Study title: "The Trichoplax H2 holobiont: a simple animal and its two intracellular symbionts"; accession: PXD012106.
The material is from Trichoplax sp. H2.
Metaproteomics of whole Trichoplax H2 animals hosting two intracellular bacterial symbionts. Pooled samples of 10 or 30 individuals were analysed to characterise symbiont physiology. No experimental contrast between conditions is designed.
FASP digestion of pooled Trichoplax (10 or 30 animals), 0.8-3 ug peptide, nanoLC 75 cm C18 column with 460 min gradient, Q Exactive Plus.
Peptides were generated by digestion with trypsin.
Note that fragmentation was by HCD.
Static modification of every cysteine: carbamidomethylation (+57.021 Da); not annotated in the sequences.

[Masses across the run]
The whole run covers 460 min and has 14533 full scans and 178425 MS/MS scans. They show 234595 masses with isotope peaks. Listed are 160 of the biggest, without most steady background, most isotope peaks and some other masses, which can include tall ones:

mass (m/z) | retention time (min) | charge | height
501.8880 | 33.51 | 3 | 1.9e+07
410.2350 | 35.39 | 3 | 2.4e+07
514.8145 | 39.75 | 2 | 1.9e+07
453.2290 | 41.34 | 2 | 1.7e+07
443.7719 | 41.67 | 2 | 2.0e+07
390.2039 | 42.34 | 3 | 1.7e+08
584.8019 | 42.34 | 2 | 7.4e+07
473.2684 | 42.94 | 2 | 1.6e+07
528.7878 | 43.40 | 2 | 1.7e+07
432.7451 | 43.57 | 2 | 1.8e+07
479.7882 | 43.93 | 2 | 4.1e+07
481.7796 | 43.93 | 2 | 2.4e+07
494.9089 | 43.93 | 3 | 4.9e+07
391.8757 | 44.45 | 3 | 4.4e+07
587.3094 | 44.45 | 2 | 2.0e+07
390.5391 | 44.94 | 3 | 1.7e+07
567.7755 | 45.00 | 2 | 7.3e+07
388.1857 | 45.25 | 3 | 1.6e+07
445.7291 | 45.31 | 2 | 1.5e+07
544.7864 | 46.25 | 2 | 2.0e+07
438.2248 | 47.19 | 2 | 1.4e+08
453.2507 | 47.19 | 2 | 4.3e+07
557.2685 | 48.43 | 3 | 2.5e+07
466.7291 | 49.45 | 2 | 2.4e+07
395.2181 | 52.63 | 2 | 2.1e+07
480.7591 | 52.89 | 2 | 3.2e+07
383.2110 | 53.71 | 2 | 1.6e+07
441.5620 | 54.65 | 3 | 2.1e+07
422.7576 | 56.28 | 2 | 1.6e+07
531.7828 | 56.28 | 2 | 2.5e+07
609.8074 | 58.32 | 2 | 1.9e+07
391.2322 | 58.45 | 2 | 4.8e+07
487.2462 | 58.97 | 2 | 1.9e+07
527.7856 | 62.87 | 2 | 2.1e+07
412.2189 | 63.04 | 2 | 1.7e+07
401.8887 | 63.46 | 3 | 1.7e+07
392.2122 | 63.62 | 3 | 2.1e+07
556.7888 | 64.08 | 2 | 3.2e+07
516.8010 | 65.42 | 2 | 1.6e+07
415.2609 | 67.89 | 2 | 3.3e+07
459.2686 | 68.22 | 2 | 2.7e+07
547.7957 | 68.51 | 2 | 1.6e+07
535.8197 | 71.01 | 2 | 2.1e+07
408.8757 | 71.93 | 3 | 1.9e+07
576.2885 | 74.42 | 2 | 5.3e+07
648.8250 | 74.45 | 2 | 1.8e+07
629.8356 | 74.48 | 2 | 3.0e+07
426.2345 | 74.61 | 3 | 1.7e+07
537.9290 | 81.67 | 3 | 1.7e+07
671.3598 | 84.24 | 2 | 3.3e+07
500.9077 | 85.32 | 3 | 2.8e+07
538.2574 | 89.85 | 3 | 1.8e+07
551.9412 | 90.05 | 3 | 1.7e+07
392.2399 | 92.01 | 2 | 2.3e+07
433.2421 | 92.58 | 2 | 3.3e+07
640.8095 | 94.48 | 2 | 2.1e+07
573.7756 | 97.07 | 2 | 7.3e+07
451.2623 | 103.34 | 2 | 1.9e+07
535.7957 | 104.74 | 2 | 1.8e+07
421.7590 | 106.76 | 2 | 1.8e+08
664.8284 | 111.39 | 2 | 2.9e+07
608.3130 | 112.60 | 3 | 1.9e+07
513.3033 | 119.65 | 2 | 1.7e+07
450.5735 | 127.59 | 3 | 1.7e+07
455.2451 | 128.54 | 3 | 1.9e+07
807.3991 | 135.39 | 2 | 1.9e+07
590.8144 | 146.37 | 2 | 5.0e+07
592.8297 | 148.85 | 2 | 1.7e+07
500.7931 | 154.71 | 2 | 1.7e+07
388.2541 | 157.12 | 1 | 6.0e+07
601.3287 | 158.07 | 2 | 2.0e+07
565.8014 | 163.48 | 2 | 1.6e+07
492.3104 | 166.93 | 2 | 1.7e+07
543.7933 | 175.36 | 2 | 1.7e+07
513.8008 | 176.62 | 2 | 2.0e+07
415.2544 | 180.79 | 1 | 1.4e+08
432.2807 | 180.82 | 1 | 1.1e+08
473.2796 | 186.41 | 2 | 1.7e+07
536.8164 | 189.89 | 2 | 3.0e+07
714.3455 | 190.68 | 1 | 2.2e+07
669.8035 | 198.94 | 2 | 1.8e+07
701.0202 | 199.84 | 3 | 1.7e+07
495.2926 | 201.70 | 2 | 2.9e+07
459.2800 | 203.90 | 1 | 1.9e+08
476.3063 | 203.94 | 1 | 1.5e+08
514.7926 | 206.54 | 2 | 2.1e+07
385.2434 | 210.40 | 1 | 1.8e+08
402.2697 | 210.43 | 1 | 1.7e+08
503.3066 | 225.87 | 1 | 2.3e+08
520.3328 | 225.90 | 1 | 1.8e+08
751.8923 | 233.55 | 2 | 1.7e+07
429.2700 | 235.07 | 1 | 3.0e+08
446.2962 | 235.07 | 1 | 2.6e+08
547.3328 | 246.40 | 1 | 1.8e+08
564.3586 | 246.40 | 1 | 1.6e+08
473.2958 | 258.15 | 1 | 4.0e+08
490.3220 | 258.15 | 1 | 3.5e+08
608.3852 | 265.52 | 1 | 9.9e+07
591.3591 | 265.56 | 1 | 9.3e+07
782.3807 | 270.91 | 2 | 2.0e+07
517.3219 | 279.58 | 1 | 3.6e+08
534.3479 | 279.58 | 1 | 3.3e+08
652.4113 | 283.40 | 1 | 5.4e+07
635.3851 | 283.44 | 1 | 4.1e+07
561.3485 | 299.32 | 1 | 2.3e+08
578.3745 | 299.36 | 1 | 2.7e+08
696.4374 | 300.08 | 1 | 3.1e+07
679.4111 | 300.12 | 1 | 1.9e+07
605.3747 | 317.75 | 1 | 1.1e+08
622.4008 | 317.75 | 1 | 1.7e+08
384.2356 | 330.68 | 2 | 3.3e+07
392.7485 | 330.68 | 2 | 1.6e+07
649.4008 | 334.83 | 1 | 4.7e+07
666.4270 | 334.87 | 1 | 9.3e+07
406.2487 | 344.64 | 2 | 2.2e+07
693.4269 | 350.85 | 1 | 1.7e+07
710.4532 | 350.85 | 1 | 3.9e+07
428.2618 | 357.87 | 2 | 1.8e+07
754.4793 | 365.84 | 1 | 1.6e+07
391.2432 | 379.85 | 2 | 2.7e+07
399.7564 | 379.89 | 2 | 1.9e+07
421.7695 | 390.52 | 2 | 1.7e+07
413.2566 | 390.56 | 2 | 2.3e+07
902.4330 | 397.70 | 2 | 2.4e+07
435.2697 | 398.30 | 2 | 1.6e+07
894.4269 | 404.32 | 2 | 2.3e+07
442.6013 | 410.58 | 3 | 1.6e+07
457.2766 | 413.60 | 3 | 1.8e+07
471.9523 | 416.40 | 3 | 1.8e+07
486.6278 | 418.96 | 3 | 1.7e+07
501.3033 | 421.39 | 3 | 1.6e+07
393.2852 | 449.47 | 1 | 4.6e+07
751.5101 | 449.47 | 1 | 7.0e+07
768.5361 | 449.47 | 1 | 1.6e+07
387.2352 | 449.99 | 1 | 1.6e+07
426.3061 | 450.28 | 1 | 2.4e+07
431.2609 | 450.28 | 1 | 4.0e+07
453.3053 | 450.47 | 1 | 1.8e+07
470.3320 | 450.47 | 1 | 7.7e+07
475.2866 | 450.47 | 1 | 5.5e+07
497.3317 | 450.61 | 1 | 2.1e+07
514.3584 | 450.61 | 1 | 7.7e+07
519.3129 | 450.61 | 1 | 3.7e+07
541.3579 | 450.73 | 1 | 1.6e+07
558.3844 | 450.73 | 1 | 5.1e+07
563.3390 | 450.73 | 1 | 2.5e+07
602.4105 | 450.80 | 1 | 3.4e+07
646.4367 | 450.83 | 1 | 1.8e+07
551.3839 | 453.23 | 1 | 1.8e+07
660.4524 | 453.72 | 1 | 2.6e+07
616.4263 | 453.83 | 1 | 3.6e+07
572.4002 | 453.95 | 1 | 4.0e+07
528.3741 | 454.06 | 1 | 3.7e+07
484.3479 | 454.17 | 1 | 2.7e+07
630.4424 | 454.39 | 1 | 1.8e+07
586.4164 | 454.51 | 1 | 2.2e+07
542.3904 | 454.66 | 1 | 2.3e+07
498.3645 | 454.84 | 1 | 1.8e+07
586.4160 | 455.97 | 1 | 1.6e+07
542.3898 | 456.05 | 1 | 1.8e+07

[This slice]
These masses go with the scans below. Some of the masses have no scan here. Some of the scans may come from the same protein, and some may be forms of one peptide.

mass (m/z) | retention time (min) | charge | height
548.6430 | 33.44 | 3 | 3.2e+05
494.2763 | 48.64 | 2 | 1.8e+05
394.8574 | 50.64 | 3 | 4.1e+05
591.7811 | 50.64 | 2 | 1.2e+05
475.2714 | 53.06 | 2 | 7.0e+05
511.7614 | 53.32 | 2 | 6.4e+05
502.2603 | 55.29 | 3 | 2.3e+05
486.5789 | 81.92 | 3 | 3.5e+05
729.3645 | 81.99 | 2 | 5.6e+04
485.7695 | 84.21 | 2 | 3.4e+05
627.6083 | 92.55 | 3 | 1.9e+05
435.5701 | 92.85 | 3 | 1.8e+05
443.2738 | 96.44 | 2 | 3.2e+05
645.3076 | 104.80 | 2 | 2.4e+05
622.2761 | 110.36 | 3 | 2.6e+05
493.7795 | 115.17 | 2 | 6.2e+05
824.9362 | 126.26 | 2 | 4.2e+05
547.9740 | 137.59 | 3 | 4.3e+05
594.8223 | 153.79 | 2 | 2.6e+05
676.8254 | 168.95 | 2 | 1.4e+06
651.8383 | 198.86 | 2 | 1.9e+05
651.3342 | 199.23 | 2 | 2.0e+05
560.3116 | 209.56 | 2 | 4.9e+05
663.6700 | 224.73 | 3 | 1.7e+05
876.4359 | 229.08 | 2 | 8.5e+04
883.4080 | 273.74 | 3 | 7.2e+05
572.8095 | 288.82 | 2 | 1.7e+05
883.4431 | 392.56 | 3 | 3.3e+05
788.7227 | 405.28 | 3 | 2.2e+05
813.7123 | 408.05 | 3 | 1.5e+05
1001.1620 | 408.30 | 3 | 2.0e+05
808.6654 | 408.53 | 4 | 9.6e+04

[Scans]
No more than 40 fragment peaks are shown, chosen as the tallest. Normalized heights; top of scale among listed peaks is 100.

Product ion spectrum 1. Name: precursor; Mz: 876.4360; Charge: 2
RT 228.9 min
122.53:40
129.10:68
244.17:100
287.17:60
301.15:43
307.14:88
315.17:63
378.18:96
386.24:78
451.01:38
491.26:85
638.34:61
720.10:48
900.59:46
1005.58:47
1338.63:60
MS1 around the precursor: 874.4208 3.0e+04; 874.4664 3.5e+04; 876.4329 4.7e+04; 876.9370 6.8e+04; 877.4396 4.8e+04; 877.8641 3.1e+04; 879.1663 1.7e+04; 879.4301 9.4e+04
Proposed peptide: VGSGLSEENLQFLACK
Match confidence: 90%
Other candidates: none found
From: STAT transcription factor protein interaction domain-containing protein (TRIADDRAFT_52438, B3RID7, Trichoplax adhaerens)
Peak identities:
mz,ion
129.10,a2
301.15,b4
307.14,y2
315.17,int. GSGL
378.18,y3
491.26,y4
638.34,y5
1338.63,y11

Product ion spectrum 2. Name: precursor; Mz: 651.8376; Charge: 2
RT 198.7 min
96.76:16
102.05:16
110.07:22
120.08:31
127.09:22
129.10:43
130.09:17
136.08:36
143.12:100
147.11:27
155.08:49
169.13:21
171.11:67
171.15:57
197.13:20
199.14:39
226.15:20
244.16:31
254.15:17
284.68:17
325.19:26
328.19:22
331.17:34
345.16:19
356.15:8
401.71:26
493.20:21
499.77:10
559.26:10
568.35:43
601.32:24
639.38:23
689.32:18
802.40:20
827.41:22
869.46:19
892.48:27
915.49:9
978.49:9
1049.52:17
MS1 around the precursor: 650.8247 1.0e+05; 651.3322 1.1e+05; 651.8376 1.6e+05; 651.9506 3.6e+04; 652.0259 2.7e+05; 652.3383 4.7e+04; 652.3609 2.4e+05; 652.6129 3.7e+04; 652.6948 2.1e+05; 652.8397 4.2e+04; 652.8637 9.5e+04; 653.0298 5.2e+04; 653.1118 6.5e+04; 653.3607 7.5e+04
Proposed peptide: GPVAGIDFNVEGK
Match confidence: 90%
Other candidates: none found
From: Carboxylesterase type B domain-containing protein (TRIADDRAFT_32085, B3SA33, Trichoplax adhaerens)
Peak identities:
mz,ion
102.05,imm E
120.08,imm F
127.09,a2
129.10,y1-H2O
130.09,y1-NH3
147.11,y1
155.08,b2
226.15,a3
254.15,b3
325.19,b4
978.49,y9
1049.52,y10

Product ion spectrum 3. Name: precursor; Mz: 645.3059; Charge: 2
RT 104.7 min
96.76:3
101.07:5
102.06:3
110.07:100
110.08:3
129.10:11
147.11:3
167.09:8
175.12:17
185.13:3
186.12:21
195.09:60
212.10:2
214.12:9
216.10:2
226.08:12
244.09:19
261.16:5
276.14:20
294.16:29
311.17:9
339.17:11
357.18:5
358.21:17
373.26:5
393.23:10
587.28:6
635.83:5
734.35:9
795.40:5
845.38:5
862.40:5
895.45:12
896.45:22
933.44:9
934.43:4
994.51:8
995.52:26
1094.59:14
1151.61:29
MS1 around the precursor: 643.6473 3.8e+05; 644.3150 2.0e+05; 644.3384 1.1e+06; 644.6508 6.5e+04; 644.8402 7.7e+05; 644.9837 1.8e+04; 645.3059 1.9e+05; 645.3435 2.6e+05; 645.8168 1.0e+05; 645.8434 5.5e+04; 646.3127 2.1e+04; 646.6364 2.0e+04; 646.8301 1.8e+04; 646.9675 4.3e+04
Proposed peptide: ENIAQFGGDPNK
Match confidence: 90%
Other candidates: none found
From: Carboxylesterase type B domain-containing protein (TRIADDRAFT_32085, B3SA33, Trichoplax adhaerens)
Peak identities:
mz,ion
101.07,imm Q
102.06,a1
129.10,y1-H2O
147.11,y1
216.10,a2
226.08,b2-H2O
244.09,b2
261.16,y2
339.17,b3-H2O
357.18,b3
358.21,y3
587.28,y6
734.35,y7
845.38,y8-NH3
862.40,y8
933.44,y9

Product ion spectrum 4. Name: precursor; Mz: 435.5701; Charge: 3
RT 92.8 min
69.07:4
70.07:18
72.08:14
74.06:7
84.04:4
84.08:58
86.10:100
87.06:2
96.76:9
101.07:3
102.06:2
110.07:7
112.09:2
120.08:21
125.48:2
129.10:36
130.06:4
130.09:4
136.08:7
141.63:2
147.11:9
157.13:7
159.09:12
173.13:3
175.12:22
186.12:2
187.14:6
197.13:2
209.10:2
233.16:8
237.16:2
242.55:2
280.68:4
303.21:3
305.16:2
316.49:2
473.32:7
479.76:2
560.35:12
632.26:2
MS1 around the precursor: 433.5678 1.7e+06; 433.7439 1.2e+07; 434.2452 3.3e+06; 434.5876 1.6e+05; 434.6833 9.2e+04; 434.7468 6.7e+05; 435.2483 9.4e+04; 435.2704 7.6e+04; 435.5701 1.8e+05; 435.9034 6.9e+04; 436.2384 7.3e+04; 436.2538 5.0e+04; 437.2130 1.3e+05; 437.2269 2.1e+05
Proposed peptide: KSDWDLSGIKR
Match confidence: 99%
Other candidates: none found
From: Uncharacterized protein (TRIADDRAFT_64407, B3SD75, Trichoplax adhaerens)
Peak identities:
mz,ion
84.08,imm K-NH3
86.10,imm L/I
112.09,imm R-NH3
159.09,imm W
175.12,y1
237.16,y4++
280.68,y5++
303.21,y2
473.32,y4
560.35,y5
632.26,b5

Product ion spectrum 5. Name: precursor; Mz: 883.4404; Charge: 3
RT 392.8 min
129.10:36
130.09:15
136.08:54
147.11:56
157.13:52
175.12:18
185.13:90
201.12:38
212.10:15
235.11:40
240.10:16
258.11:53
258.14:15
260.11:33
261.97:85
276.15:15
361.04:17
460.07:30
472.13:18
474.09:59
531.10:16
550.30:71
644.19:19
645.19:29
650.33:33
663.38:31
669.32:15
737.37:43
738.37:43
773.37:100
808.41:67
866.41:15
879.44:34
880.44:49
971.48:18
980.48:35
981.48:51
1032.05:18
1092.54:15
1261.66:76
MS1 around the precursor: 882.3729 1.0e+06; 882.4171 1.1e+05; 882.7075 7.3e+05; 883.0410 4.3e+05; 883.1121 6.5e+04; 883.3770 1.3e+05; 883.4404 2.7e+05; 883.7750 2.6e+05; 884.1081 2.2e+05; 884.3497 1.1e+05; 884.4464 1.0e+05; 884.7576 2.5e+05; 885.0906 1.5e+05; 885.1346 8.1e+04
Proposed peptide: ANTAETVACLQDLPMQELLGAQFK
Match confidence: 60%
Other candidates: none found
From: Carboxylesterase type B domain-containing protein (TRIADDRAFT_32085, B3SA33, Trichoplax adhaerens), if the peptide is right
Peak identities:
mz,ion
129.10,y1-H2O
130.09,y1-NH3
147.11,y1
550.30,y5
663.38,y6
669.32,b7-H2O
981.48,y17++
1261.66,y11

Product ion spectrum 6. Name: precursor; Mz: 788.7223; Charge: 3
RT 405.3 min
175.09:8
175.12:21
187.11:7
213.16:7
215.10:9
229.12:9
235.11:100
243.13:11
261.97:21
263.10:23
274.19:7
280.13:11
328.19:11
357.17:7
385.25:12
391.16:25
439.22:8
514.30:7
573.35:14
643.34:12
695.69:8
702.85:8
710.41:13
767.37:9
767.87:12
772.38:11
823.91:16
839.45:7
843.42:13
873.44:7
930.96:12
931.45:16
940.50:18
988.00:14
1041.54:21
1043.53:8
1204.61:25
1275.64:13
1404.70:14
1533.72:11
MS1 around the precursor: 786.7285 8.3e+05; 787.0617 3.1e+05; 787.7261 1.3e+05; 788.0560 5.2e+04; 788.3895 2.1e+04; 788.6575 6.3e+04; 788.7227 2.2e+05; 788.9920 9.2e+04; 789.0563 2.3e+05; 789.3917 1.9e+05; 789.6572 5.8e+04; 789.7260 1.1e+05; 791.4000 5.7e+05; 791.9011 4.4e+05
Proposed peptide: DFQLDVLEEAYTTEHWLVR
Match confidence: 99%
Other candidates: none found
From: Dolichyl-diphosphooligosaccharide--protein glycosyltransferase subunit STT3A (TRIADDRAFT_36216, B3S136, Trichoplax adhaerens)
Peak identities:
mz,ion
175.12,y1
187.11,int. DV-CO
213.16,int. VL
215.10,int. DV
229.12,int. LD
235.11,a2
243.13,int. LE
263.10,b2
274.19,y2
328.19,int. LDV
357.17,int. QLD
391.16,b3
573.35,y4
702.85,y11++
710.41,y5
767.37,y12++
767.87,y12++ iso1
823.91,y13++
839.45,y6
873.44,y14++
930.96,y15++
931.45,y15++ iso1
940.50,y7
1041.54,y8
1204.61,y9
1275.64,y10
1404.70,y11
1533.72,y12

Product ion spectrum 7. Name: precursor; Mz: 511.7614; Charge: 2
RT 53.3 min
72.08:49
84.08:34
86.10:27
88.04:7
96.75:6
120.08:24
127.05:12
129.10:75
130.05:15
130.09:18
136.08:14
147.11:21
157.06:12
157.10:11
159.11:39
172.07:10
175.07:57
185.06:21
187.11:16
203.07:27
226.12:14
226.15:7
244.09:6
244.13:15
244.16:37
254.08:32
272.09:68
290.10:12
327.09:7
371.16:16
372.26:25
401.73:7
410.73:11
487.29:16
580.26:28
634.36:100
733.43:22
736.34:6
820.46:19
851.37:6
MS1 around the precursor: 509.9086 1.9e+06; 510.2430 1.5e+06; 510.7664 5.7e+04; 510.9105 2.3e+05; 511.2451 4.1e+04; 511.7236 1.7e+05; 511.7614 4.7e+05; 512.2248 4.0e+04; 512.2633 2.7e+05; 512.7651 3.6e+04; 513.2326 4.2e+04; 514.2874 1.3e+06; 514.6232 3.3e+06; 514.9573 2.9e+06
Proposed peptide: DSSVFDKPK
Match confidence: 99%
Other candidates: none found
From: Expressed protein (TRIADDRAFT_63667, B3RPG0, Trichoplax adhaerens)
Peak identities:
mz,ion
72.08,imm V
84.08,imm K-NH3
88.04,a1
120.08,imm F
129.10,y1-H2O
130.09,y1-NH3
147.11,y1
159.11,int. SV-CO
175.07,a2
185.06,b2-H2O
187.11,int. SV
203.07,b2
226.15,y2-H2O
244.13,int. DK
244.16,y2
272.09,b3-H2O
290.10,b3
371.16,b4-H2O
372.26,y3
401.73,y7-H2O++
410.73,y7++
487.29,y4
634.36,y5
733.43,y6
820.46,y7

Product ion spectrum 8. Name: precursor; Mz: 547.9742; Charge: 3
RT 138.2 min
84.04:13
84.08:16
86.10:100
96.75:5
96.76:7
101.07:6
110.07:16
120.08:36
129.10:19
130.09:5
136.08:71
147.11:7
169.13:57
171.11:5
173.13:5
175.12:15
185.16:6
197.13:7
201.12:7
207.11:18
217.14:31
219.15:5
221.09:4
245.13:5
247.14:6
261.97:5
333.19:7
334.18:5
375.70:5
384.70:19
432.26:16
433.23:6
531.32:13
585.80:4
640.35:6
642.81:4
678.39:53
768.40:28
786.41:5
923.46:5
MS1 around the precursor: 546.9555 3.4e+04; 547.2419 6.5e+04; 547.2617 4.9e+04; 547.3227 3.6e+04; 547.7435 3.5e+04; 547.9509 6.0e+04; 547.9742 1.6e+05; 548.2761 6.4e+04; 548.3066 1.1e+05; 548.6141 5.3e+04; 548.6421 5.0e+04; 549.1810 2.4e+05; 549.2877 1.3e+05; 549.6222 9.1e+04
Proposed peptide: TPVRGEQPVFVVTGR
Match confidence: 99%
Other candidates: none found
From: K Homology domain-containing protein (TRIADDRAFT_22806, B3RR43, Trichoplax adhaerens)
Peak identities:
mz,ion
84.04,imm E-H2O
101.07,imm Q
120.08,imm F
171.11,a2
175.12,y1
247.14,b5-H2O++
333.19,y3
375.70,b7-H2O++
384.70,b7++
432.26,y4
433.23,b8++
531.32,y5
640.35,b6
678.39,y6
768.40,b7

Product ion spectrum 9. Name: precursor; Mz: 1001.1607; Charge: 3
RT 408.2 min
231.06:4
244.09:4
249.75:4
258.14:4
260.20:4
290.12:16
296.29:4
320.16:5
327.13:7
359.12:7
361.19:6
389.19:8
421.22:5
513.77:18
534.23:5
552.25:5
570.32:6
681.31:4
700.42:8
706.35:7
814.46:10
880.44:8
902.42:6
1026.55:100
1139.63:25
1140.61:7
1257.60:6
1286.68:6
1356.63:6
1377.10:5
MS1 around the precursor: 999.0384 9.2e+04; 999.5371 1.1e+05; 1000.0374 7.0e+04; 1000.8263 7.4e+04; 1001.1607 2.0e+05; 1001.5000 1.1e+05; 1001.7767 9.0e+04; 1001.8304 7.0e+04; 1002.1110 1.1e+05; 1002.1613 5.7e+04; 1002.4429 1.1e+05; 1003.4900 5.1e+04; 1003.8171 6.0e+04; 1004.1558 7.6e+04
Proposed peptide: TMGVYPFGFSVAVDDQFLPDNPETLLK at M+1
Match confidence: 90%
Other candidates: none found
From: Carboxylesterase type B domain-containing protein (TRIADDRAFT_32085, B3SA33, Trichoplax adhaerens)
Peak identities:
mz,ion
231.06,int. DD
244.09,int. DQ
258.14,int. SVA
260.20,y2
290.12,b3
320.16,int. GVY
327.13,int. PDN
359.12,int. DDQ
361.19,a4
389.19,b4
513.77,y9++
534.23,b5-H2O
552.25,b5
570.32,y10++
700.42,y6
814.46,y7
1026.55,y9
1139.63,y10
1257.60,b12

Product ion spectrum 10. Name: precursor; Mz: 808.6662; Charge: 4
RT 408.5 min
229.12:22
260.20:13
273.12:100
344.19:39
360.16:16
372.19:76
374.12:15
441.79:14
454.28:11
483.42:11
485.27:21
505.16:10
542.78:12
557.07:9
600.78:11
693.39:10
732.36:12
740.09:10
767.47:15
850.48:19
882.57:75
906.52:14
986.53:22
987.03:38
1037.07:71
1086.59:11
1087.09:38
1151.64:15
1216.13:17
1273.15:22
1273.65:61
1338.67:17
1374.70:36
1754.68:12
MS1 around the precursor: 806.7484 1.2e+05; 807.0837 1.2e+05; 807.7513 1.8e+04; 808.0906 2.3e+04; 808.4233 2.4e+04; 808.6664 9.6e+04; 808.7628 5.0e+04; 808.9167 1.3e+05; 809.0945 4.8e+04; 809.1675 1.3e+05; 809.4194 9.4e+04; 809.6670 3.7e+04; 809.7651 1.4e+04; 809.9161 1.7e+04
Proposed peptide: SANVIAMDEEVTCLVVDRESFVSLIGHIK
Match confidence: 90%
Other candidates: none found
From: cGMP-dependent protein kinase (TRIADDRAFT_30101, B3S658, Trichoplax adhaerens)
Peak identities:
mz,ion
229.12,int. EV
260.20,y2
273.12,b3
344.19,a4
372.19,b4
374.12,int. DEE
454.28,y4
485.27,b5
505.16,int. MDEE
693.39,y12++
767.47,y7
906.52,y16++
986.53,y17++
987.03,y17++ iso1
1037.07,y18++
1086.59,y19++
1273.15,y22++
1273.65,y22++ iso1
1338.67,y23++

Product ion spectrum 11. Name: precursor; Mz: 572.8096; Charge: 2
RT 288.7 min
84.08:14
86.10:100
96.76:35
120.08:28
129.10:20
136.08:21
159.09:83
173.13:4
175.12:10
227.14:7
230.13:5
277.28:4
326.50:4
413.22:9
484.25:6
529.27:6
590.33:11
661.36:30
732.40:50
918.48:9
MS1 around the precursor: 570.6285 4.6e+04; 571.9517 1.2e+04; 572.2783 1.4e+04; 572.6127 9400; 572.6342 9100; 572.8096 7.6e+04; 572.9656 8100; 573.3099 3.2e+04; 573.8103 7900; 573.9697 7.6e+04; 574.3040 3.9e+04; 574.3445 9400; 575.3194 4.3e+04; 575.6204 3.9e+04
Proposed peptide: [+42.0106]-ALWAASQSLR
Match confidence: 99%
Other candidates: none found
From: STAT transcription factor protein interaction domain-containing protein (TRIADDRAFT_52438, B3RID7, Trichoplax adhaerens)
Peak identities:
mz,ion
86.10,imm L/I
159.09,imm W
175.12,y1
227.14,b2
413.22,b3
484.25,b4
590.33,y5
661.36,y6
732.40,y7
918.48,y8

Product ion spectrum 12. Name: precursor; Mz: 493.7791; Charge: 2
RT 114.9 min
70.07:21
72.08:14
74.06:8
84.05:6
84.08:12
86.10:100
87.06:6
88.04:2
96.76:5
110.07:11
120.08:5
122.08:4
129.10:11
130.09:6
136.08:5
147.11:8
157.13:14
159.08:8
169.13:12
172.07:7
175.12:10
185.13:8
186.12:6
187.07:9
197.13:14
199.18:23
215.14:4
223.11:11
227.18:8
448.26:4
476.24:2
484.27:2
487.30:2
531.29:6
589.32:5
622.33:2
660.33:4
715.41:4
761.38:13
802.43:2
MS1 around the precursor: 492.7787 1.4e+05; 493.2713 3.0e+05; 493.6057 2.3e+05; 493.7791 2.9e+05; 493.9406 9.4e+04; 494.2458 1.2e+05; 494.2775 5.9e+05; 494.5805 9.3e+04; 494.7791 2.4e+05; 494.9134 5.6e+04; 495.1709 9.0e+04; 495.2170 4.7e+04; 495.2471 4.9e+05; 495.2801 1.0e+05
Proposed peptide: LANVLEEAK
Match confidence: 99%
Other candidates: none found
From: cGMP-dependent protein kinase (TRIADDRAFT_30101, B3S658, Trichoplax adhaerens)
Peak identities:
mz,ion
72.08,imm V
84.05,imm E-H2O
84.08,imm K-NH3
86.10,imm L/I
87.06,imm N
129.10,y1-H2O
130.09,y1-NH3
147.11,y1
157.13,a2
185.13,b2
476.24,y4
589.32,y5
802.43,y7

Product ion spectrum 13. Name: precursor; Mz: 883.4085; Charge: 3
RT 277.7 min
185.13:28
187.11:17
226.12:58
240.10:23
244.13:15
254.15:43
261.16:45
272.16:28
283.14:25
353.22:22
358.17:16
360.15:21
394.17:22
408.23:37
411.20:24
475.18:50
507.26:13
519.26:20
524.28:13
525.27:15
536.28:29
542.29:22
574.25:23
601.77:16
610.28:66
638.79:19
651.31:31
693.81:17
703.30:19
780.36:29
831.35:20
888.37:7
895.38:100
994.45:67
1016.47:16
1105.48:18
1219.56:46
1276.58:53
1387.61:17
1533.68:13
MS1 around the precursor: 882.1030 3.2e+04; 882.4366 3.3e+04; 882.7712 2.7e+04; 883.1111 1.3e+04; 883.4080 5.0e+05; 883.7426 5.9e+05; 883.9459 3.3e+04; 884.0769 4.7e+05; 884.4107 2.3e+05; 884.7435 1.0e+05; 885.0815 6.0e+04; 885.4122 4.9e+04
Proposed peptide: unknown

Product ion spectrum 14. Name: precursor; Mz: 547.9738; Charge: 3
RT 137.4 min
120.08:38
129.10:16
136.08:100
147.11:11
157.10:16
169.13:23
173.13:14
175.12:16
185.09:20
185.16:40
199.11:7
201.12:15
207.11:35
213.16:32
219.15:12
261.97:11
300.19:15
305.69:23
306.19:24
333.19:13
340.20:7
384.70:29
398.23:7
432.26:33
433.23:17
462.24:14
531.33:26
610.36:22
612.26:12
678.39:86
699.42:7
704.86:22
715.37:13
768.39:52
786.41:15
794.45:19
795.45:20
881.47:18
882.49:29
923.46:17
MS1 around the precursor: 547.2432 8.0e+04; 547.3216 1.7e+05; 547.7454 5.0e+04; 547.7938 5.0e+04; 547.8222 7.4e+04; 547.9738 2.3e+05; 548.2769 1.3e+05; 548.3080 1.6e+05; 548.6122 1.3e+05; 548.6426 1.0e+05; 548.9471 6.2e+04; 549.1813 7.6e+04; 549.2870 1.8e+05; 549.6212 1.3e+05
Same precursor as scan 8. Recurring here: that scan's b7, b7++, b8++, y1, y3, y4, y5 and y6.
Proposed peptide: TPVRGEQPVFVVTGR
Match confidence: 99%
Other candidates: none found
From: K Homology domain-containing protein (TRIADDRAFT_22806, B3RR43, Trichoplax adhaerens)
Peak identities:
mz,ion
120.08,imm F
175.12,y1
199.11,b2
300.19,int. VVT
333.19,y3
384.70,b7++
432.26,y4
433.23,b8++
531.33,y5
678.39,y6
768.39,b7

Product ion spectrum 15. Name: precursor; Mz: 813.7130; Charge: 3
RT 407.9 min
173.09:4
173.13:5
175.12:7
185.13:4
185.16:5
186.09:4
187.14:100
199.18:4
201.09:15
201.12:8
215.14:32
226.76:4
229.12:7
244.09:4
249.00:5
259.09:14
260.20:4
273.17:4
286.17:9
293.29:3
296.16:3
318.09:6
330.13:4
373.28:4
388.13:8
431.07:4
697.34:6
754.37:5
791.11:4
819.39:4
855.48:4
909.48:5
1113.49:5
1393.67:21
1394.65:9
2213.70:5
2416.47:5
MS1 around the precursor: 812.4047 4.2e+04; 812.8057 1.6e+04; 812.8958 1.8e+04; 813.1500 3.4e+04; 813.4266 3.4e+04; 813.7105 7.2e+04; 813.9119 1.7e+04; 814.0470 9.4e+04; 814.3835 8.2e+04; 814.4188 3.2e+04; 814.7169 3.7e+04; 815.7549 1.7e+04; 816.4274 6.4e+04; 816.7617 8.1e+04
Proposed peptide: TLAEEEEMLGSVCSHFMDLLK
Match confidence: 90%
Other candidates: none found
From: Maestro heat-like repeat-containing protein family member 1 (TRIADDRAFT_52558, B3RJ38, Trichoplax adhaerens)
Peak identities:
mz,ion
173.09,int. AE-CO
185.13,int. LA
187.14,y3++
201.09,int. AE
201.12,int. DL-CO
215.14,b2
229.12,int. DL
259.09,int. EE
260.20,y2
286.17,b3
330.13,int. AEE
373.28,y3
388.13,int. EEE
697.34,y12++
819.39,y14++
1393.67,y12

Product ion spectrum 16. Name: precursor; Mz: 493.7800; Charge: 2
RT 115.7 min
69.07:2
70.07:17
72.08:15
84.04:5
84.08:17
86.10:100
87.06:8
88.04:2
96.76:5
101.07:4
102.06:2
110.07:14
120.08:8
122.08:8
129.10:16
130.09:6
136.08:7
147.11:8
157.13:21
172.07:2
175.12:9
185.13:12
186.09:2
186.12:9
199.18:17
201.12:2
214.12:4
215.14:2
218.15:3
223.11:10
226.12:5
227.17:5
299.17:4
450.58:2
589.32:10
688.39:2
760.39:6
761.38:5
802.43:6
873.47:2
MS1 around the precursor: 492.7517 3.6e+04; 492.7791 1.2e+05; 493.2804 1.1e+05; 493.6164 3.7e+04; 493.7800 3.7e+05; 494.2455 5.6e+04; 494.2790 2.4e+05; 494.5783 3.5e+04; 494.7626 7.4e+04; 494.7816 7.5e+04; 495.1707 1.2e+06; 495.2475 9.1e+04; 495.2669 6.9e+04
Same precursor as scan 12. Recurring here: that scan's b2, y1, y5 and y7.
Proposed peptide: LANVLEEAK
Match confidence: 99%
Other candidates: none found
From: cGMP-dependent protein kinase (TRIADDRAFT_30101, B3S658, Trichoplax adhaerens)
Peak identities:
mz,ion
72.08,imm V
84.04,imm E-H2O
84.08,imm K-NH3
86.10,imm L/I
87.06,imm N
102.06,imm E
129.10,y1-H2O
130.09,y1-NH3
147.11,y1
157.13,a2
185.13,b2
186.09,int. AN
186.12,int. NV-CO
201.12,y2-NH3
214.12,int. NV
218.15,y2
299.17,b3
589.32,y5
688.39,y6
802.43,y7
873.47,y8

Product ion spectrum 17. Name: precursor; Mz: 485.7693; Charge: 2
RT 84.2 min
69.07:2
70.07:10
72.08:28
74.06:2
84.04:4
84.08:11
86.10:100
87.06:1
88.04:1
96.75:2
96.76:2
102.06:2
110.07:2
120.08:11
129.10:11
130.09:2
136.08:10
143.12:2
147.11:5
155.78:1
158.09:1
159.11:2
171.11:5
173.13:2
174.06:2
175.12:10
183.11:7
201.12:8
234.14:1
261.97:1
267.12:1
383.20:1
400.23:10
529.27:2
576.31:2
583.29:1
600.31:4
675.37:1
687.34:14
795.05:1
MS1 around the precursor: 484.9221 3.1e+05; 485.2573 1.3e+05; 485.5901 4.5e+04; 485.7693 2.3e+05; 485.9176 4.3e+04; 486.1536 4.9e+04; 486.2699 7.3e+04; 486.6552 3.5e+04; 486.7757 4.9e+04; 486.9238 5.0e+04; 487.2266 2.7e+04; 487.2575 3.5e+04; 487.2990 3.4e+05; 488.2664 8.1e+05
Proposed peptide: LGISAEPQR
Match confidence: 99%
Other candidates: none found
From: cGMP-dependent protein kinase (TRIADDRAFT_30101, B3S658, Trichoplax adhaerens)
Peak identities:
mz,ion
70.07,imm P
84.04,imm E-H2O
86.10,imm L/I
102.06,imm E
143.12,a2
158.09,y1-NH3
171.11,b2
173.13,int. IS-CO
175.12,y1
183.11,int. IS-H2O
201.12,int. IS
383.20,y3-NH3
400.23,y3
529.27,y4
600.31,y5
687.34,y6

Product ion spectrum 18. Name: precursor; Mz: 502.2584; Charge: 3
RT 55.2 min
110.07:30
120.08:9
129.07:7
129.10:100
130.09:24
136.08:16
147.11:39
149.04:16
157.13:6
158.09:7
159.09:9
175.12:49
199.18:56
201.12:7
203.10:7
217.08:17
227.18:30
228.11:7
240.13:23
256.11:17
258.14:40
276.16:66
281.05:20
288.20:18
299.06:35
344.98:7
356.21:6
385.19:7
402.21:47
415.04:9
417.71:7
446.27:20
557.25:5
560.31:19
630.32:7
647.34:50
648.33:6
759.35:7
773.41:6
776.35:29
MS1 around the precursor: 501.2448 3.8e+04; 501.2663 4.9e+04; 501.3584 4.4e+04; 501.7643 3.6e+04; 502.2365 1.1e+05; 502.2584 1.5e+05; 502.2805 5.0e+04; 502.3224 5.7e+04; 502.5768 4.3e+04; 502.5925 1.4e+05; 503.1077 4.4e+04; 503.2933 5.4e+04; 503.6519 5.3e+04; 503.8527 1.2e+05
Proposed peptide: TTKPDSEVSNASLR
Match confidence: 99%
Other candidates: none found
From: Maestro heat-like repeat-containing protein family member 1 (TRIADDRAFT_52558, B3RJ38, Trichoplax adhaerens)
Peak identities:
mz,ion
158.09,y1-NH3
175.12,y1
203.10,b2
288.20,y2
446.27,y4
557.25,b11-NH3++
560.31,y5
647.34,y6
759.35,b7

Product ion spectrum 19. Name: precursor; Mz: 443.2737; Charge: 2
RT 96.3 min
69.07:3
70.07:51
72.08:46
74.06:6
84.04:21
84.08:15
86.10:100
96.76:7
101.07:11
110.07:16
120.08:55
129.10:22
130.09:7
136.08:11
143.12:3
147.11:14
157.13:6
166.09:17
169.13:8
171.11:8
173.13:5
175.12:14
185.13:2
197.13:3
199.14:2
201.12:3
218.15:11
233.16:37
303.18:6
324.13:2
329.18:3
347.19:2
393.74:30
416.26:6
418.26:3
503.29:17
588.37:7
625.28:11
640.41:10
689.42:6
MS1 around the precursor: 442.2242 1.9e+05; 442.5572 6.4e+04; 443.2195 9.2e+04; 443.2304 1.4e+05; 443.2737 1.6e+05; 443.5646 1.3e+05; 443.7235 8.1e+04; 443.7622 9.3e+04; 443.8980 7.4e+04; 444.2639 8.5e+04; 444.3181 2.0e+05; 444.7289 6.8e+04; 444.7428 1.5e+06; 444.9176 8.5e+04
Proposed peptide: VPTAVSIAK
Match confidence: 99%
Other candidates: none found
From: Maestro heat-like repeat-containing protein family member 1 (TRIADDRAFT_52558, B3RJ38, Trichoplax adhaerens)
Peak identities:
mz,ion
70.07,imm P
72.08,imm V
74.06,imm T
84.08,imm K-NH3
86.10,imm L/I
129.10,y1-H2O
130.09,y1-NH3
143.12,int. AV-CO
147.11,y1
157.13,int. IA-CO
169.13,a2
171.11,int. AV
185.13,int. IA
197.13,b2
201.12,y2-NH3
218.15,y2
393.74,y8++
418.26,y4
588.37,y6
689.42,y7

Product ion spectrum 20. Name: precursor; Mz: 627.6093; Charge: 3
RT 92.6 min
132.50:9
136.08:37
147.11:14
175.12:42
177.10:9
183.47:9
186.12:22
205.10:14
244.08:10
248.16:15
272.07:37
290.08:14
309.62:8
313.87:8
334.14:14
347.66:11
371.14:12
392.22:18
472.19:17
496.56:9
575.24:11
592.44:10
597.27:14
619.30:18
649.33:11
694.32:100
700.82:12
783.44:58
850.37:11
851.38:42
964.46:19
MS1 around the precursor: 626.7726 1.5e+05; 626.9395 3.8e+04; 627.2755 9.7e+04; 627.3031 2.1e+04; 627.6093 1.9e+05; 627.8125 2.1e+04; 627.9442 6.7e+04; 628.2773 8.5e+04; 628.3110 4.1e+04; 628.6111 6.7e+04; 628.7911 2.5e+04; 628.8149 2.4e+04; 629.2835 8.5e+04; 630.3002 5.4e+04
Proposed peptide: FGEM[+15.9949]YTEQGKPSGYDR
Match confidence: 90%
Other candidates: none found
From: Dolichyl-diphosphooligosaccharide--protein glycosyltransferase subunit STT3A (TRIADDRAFT_36216, B3S136, Trichoplax adhaerens)
Peak identities:
mz,ion
136.08,imm Y
175.12,y1
177.10,a2
186.12,int. GK
205.10,b2
334.14,b3
347.66,y6++
597.27,y5
619.30,y11++
694.32,y6
700.82,y12++

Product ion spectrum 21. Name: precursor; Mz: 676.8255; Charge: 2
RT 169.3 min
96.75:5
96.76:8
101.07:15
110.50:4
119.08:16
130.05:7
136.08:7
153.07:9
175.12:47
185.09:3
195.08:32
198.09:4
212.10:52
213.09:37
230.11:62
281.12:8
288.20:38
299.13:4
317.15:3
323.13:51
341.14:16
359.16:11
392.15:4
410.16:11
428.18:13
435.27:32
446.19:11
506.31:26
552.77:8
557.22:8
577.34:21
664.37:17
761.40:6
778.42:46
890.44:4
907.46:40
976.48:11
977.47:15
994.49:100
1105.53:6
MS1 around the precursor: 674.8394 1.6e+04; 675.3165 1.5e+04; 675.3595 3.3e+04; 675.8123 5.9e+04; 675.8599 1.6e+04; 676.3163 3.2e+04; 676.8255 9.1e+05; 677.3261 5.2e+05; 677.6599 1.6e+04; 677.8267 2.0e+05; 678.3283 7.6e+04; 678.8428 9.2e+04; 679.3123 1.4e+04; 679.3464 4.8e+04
Proposed peptide: no confident match

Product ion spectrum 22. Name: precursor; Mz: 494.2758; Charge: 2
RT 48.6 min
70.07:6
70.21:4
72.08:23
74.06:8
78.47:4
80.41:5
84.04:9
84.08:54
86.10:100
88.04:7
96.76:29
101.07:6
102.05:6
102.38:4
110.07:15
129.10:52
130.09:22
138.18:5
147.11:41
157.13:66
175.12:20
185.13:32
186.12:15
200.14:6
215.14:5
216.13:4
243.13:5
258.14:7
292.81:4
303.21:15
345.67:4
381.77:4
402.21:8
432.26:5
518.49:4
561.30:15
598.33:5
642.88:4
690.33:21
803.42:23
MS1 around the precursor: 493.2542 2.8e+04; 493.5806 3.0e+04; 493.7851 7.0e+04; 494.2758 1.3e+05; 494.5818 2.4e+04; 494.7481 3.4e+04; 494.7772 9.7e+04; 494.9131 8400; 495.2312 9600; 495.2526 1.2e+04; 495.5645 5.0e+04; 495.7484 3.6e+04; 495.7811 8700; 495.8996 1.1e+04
Proposed peptide: ALLEEEKR
Match confidence: 99%
Other candidates: none found
From: cGMP-dependent protein kinase (TRIADDRAFT_30101, B3S658, Trichoplax adhaerens)
Peak identities:
mz,ion
84.04,imm E-H2O
84.08,imm K-NH3
86.10,imm L/I
102.05,imm E
157.13,a2
175.12,y1
185.13,b2
215.14,int. LE-CO
243.13,int. LE
258.14,int. EK
303.21,y2
345.67,y5++
402.21,y6++
432.26,y3
561.30,y4
690.33,y5
803.42,y6

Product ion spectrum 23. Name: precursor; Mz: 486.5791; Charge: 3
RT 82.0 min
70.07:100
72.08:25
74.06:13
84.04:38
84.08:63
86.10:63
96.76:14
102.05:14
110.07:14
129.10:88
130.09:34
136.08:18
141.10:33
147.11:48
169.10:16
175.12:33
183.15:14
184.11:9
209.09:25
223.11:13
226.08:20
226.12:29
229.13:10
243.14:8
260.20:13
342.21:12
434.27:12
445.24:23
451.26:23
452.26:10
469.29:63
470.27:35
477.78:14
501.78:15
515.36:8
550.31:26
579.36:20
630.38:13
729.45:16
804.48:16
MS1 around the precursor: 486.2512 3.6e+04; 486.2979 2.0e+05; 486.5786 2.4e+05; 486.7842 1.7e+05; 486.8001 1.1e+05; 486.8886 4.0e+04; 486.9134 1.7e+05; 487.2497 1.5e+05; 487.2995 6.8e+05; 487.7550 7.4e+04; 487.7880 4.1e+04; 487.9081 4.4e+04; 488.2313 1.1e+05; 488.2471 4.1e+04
Proposed peptide: ENDPLAVRDEATK
Match confidence: 90%
Other candidates: none found
From: Carboxylesterase type B domain-containing protein (TRIADDRAFT_32085, B3SA33, Trichoplax adhaerens)
Peak identities:
mz,ion
70.07,imm P
72.08,imm V
74.06,y1++
84.04,imm E-H2O
84.08,imm K-NH3
86.10,imm L/I
102.05,a1
129.10,y1-H2O
130.09,y1-NH3
147.11,y1
226.08,b2-H2O
445.24,y8++
501.78,y9++
550.31,y10++

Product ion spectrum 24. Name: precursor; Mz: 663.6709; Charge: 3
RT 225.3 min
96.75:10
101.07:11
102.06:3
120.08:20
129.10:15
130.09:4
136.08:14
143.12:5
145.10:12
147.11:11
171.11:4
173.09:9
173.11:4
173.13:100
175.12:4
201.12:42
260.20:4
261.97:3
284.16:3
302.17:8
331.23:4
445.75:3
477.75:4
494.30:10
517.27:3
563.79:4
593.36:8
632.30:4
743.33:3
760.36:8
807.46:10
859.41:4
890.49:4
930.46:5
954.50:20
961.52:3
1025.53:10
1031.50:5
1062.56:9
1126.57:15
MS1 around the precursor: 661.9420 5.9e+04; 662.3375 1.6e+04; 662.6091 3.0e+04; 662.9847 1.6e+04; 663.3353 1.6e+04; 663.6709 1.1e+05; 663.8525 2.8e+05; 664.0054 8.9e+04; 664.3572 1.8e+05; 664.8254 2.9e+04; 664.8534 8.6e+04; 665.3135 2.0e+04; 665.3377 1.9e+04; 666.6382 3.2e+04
Proposed peptide: DKEPIFEVTGLQDNVER
Match confidence: 90%
Other candidates: none found
From: K Homology domain-containing protein (TRIADDRAFT_22806, B3RR43, Trichoplax adhaerens)
Peak identities:
mz,ion
101.07,imm Q
102.06,imm E
120.08,imm F
175.12,y1
517.27,y4
632.30,y5
743.33,y6-NH3
760.36,y6
859.41,b7
930.46,y8
1031.50,y9
Likely interfering peptide: TVTAM[+15.9949]DVVYALK, 2+, precursor 663.85. Ions: y1 147.11, b2 201.12, y2 260.20, b3 302.17, y3 331.23, y4 494.30, y5 593.36, y7 807.46, y8 954.50, y9 1025.53, y10 1126.57

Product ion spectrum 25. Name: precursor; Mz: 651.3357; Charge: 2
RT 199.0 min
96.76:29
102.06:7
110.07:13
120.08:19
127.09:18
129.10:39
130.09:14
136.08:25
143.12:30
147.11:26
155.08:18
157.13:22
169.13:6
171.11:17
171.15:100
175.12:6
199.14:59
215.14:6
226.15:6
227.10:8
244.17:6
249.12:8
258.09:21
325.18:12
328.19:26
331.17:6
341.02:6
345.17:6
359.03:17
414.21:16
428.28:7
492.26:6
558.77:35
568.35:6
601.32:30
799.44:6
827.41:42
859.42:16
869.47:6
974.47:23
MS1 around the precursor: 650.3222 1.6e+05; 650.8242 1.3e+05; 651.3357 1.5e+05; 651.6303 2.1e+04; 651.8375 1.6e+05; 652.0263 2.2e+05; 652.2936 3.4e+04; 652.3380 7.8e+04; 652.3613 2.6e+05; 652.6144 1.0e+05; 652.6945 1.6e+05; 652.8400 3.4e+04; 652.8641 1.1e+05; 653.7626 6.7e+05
Proposed peptide: VVEFPEPLDEK
Match confidence: 99%
Other candidates: none found
From: STAT transcription factor protein interaction domain-containing protein (TRIADDRAFT_52438, B3RID7, Trichoplax adhaerens)
Peak identities:
mz,ion
102.06,imm E
120.08,imm F
129.10,y1-H2O
130.09,y1-NH3
147.11,y1
171.15,a2
199.14,b2
227.10,int. PE
328.19,b3
414.21,y7++
601.32,y5
827.41,y7
974.47,y8

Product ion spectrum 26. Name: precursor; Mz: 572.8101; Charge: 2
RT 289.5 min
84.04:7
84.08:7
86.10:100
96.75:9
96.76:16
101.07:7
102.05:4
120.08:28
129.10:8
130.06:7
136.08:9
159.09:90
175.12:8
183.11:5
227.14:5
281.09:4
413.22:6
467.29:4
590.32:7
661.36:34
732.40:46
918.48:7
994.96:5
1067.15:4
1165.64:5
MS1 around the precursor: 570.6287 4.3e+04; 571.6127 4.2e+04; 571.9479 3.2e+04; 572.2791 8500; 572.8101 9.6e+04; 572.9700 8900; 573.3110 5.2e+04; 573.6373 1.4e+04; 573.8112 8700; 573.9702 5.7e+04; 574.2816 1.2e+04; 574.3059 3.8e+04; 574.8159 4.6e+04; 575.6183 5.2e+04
The same precursor as scan 11. Shared peaks include that scan's b2, b3, y1, y5, y6, y7 and y8.
Proposed peptide: [+42.0106]-ALWAASQSLR
Match confidence: 99%
Other candidates: none found
From: STAT transcription factor protein interaction domain-containing protein (TRIADDRAFT_52438, B3RID7, Trichoplax adhaerens)
Peak identities:
mz,ion
84.04,imm Q-NH3
86.10,imm L/I
101.07,imm Q
159.09,imm W
175.12,y1
227.14,b2
413.22,b3
590.32,y5
661.36,y6
732.40,y7
918.48,y8

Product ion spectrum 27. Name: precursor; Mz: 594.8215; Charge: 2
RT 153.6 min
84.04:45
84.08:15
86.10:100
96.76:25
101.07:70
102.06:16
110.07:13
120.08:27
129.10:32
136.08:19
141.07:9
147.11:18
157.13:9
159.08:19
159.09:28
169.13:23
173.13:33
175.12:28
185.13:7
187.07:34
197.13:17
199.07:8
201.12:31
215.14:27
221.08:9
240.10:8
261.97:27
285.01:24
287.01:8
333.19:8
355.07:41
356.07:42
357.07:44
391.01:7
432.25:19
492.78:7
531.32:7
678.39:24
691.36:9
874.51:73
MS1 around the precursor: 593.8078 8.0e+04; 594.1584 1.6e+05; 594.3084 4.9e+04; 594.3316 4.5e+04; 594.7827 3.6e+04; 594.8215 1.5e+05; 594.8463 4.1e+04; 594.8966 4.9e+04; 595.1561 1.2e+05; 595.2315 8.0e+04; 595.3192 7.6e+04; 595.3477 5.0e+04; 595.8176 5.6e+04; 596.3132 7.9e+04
Compared with scan 14, the neutral mass is about 453.27 Da lighter. Shared peaks include scan 14's y1, y3, y4, y5 and y6.
Proposed peptide: GEQPVFVVTGR
Match confidence: 99%
Other candidates: none found
From: K Homology domain-containing protein (TRIADDRAFT_22806, B3RR43, Trichoplax adhaerens)
Peak identities:
mz,ion
84.04,imm E-H2O
101.07,imm Q
102.06,imm E
120.08,imm F
159.08,a2
175.12,y1
187.07,b2
333.19,y3
432.25,y4
492.78,y9-H2O++
531.32,y5
678.39,y6
874.51,y8

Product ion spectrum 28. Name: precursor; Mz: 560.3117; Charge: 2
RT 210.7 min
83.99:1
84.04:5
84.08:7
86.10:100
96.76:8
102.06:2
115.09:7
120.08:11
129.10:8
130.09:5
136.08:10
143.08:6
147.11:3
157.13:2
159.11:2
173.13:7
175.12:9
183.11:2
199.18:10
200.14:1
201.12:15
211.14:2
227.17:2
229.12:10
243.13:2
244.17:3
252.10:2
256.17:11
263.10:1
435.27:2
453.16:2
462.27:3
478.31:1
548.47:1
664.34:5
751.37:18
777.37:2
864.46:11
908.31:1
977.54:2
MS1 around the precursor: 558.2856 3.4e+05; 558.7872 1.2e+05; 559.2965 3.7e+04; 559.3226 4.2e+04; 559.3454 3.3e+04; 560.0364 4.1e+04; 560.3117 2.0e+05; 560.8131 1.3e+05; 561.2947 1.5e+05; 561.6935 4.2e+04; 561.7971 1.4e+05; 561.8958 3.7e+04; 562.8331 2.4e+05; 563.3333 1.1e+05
Proposed peptide: AAILSNDFLR
Match confidence: 99%
Other candidates: none found
From: cGMP-dependent protein kinase (TRIADDRAFT_30101, B3S658, Trichoplax adhaerens)
Peak identities:
mz,ion
86.10,imm L/I
115.09,a2
120.08,imm F
143.08,b2
173.13,int. LS-CO
175.12,y1
183.11,int. LS-H2O
199.18,int. IL-CO
201.12,int. LS
227.17,int. IL
256.17,b3
263.10,int. DF
435.27,y3
664.34,y5
751.37,y6
864.46,y7
977.54,y8

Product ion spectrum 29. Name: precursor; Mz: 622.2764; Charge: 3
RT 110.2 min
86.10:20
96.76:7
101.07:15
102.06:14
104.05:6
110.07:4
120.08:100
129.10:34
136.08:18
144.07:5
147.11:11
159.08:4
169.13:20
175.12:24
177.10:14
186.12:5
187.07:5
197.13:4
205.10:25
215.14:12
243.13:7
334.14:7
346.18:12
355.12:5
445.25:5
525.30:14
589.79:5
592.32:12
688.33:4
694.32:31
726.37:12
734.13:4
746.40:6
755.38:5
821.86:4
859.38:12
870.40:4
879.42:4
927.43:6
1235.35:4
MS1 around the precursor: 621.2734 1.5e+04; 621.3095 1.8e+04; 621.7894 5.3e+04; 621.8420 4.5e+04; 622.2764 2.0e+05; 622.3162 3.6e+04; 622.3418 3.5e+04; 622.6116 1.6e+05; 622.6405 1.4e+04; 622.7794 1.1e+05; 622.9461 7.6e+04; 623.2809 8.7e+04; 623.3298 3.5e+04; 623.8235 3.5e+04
Against scan 20, this peptide measures about 16.00 Da lighter. Recurring here: that scan's b2, b3, y1 and y6.
Proposed peptide: FGEMYTEQGKPSGYDR
Match confidence: 90%
Other candidates: none found
From: Dolichyl-diphosphooligosaccharide--protein glycosyltransferase subunit STT3A (TRIADDRAFT_36216, B3S136, Trichoplax adhaerens)
Peak identities:
mz,ion
101.07,imm Q
102.06,imm E
104.05,imm M
120.08,imm F
136.08,imm Y
159.08,int. GE-CO
175.12,y1
177.10,a2
186.12,int. GK
187.07,int. GE
205.10,b2
334.14,b3
694.32,y6
821.86,y14-H2O++
859.38,y15++
879.42,y8

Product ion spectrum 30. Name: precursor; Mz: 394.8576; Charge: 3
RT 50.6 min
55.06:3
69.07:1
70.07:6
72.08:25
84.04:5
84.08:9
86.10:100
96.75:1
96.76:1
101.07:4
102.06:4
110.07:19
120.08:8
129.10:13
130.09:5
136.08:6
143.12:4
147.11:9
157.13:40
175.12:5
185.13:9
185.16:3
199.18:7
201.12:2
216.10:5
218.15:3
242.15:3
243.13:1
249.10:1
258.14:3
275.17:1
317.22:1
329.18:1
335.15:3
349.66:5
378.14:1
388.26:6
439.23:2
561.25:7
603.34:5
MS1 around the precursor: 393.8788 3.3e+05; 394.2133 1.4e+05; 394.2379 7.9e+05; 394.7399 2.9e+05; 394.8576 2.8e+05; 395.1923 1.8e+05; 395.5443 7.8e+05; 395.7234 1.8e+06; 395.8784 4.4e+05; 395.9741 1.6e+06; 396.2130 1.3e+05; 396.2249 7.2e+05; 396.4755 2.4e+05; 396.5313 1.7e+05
Proposed peptide: LLEEHPECR
Match confidence: 95%
Other candidates: none found
From: STAT transcription factor protein interaction domain-containing protein (TRIADDRAFT_52438, B3RID7, Trichoplax adhaerens)
Peak identities:
mz,ion
70.07,imm P
84.04,imm E-H2O
86.10,imm L/I
102.06,imm E
110.07,imm H
175.12,y1
199.18,a2
243.13,int. LE
335.15,y2
349.66,y5++
561.25,y4

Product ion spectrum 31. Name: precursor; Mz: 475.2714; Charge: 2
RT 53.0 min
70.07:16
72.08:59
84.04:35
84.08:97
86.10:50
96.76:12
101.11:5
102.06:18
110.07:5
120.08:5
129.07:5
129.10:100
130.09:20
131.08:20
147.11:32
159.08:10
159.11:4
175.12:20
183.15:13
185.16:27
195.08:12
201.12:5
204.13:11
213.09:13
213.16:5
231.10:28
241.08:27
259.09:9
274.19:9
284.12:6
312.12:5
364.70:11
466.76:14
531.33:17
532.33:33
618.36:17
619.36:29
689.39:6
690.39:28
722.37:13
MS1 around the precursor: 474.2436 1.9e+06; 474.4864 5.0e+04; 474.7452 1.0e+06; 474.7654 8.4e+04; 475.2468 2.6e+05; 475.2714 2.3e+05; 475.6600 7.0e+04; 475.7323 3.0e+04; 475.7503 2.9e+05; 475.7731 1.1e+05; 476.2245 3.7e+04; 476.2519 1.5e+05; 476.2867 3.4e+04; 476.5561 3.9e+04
Proposed peptide: KVFEEAVK
Match confidence: 50%
Other candidates: none found
From: Carboxylesterase type B domain-containing protein (TRIADDRAFT_32085, B3SA33, Trichoplax adhaerens), if the peptide is right
Peak identities:
mz,ion
72.08,imm V
84.04,imm E-H2O
84.08,imm K-NH3
101.11,a1
102.06,imm E
120.08,imm F
129.10,y1-H2O
130.09,y1-NH3
147.11,y1
466.76,precursor-NH3++
722.37,y6

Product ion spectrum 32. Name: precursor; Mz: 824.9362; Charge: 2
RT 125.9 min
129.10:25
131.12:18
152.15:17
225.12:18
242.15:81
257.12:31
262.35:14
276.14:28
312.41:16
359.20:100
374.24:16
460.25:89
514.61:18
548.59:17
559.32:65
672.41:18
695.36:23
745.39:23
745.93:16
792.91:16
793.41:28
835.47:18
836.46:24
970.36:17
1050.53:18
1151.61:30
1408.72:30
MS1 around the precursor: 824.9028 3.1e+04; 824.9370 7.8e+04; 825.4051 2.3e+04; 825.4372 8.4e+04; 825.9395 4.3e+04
Proposed peptide: IQQQTNTYIVTPSR
Match confidence: 99%
Other candidates: none found
From: K Homology domain-containing protein (TRIADDRAFT_22806, B3RR43, Trichoplax adhaerens)
Peak identities:
mz,ion
225.12,b2-NH3
242.15,b2
257.12,int. QQ
359.20,y3
460.25,y4
559.32,y5
672.41,y6
835.47,y7
1151.61,y10

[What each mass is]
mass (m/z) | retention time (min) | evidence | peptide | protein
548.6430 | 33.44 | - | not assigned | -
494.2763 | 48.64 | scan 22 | ALLEEEKR | cGMP-dependent protein kinase (B3S658)
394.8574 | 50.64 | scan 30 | LLEEHPECR | STAT transcription factor protein interaction domain-containing protein (B3RID7)
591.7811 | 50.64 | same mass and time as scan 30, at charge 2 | LLEEHPECR | STAT transcription factor protein interaction domain-containing protein (B3RID7)
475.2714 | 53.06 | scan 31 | KVFEEAVK (only a guess) | Carboxylesterase type B domain-containing protein (B3SA33), if the peptide is right
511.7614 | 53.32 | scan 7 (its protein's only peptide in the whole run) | DSSVFDKPK | Expressed protein (B3RPG0) (rests on one peptide)
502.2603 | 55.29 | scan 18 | TTKPDSEVSNASLR | Maestro heat-like repeat-containing protein family member 1 (B3RJ38)
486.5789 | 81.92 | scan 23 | ENDPLAVRDEATK | Carboxylesterase type B domain-containing protein (B3SA33)
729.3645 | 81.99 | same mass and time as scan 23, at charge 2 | ENDPLAVRDEATK | Carboxylesterase type B domain-containing protein (B3SA33)
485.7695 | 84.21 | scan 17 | LGISAEPQR | cGMP-dependent protein kinase (B3S658)
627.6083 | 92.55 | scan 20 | FGEM[+15.9949]YTEQGKPSGYDR | Dolichyl-diphosphooligosaccharide--protein glycosyltransferase subunit STT3A (B3S136)
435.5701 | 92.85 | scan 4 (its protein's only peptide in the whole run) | KSDWDLSGIKR | Uncharacterized protein (B3SD75) (rests on one peptide)
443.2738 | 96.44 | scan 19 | VPTAVSIAK | Maestro heat-like repeat-containing protein family member 1 (B3RJ38)
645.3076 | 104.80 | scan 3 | ENIAQFGGDPNK | Carboxylesterase type B domain-containing protein (B3SA33)
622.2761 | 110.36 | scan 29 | FGEMYTEQGKPSGYDR | Dolichyl-diphosphooligosaccharide--protein glycosyltransferase subunit STT3A (B3S136)
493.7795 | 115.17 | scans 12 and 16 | LANVLEEAK | cGMP-dependent protein kinase (B3S658)
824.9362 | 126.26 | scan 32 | IQQQTNTYIVTPSR | K Homology domain-containing protein (B3RR43)
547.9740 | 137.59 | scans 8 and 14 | TPVRGEQPVFVVTGR | K Homology domain-containing protein (B3RR43)
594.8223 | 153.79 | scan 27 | GEQPVFVVTGR | K Homology domain-containing protein (B3RR43)
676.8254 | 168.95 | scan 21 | not assigned | -
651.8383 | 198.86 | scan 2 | GPVAGIDFNVEGK | Carboxylesterase type B domain-containing protein (B3SA33)
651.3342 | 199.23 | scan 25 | VVEFPEPLDEK | STAT transcription factor protein interaction domain-containing protein (B3RID7)
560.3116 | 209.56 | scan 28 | AAILSNDFLR | cGMP-dependent protein kinase (B3S658)
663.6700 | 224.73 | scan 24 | DKEPIFEVTGLQDNVER | K Homology domain-containing protein (B3RR43)
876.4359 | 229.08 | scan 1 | VGSGLSEENLQFLACK | STAT transcription factor protein interaction domain-containing protein (B3RID7)
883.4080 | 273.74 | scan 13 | not assigned | -
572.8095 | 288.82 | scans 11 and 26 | [+42.0106]-ALWAASQSLR | STAT transcription factor protein interaction domain-containing protein (B3RID7)
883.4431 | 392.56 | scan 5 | ANTAETVACLQDLPMQELLGAQFK (uncertain) | Carboxylesterase type B domain-containing protein (B3SA33), if the peptide is right
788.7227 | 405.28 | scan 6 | DFQLDVLEEAYTTEHWLVR | Dolichyl-diphosphooligosaccharide--protein glycosyltransferase subunit STT3A (B3S136)
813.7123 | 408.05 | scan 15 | TLAEEEEMLGSVCSHFMDLLK | Maestro heat-like repeat-containing protein family member 1 (B3RJ38)
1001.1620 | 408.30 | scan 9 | TMGVYPFGFSVAVDDQFLPDNPETLLK at M+1 | Carboxylesterase type B domain-containing protein (B3SA33)
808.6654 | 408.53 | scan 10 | SANVIAMDEEVTCLVVDRESFVSLIGHIK | cGMP-dependent protein kinase (B3S658)

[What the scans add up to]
- Scans 1, 11, 25, 26 and 30: 4 peptides of STAT transcription factor protein interaction domain-containing protein (TRIADDRAFT_52438, B3RID7, Trichoplax adhaerens). These scans cover residues 2-11, 189-197, 505-520 and 565-575 of its 711 residues.
- Scans 2, 3, 9 and 23: 4 peptides of Carboxylesterase type B domain-containing protein (TRIADDRAFT_32085, B3SA33, Trichoplax adhaerens). These scans cover residues 7-19, 175-186, 275-301 and 369-381 of its 596 residues. Scans 5 and 31 may belong here too.
- Scans 6, 20 and 29: 2 peptides of Dolichyl-diphosphooligosaccharide--protein glycosyltransferase subunit STT3A (TRIADDRAFT_36216, B3S136, Trichoplax adhaerens). These scans cover residues 637-652 and 662-680 of its 692 residues.
- Scans 8, 14, 24, 27 and 32: 4 peptides of K Homology domain-containing protein (TRIADDRAFT_22806, B3RR43, Trichoplax adhaerens). These scans cover residues 17-31 and 111-141 of its 170 residues.
- Scans 10, 12, 16, 17, 22 and 28: 5 peptides of cGMP-dependent protein kinase (TRIADDRAFT_30101, B3S658, Trichoplax adhaerens). These scans cover residues 61-69, 96-105, 246-254 and 305-341 of its 680 residues.
- Scans 15, 18 and 19: 3 peptides of Maestro heat-like repeat-containing protein family member 1 (TRIADDRAFT_52558, B3RJ38, Trichoplax adhaerens). These scans cover residues 465-478, 1092-1112 and 1146-1154 of its 1569 residues.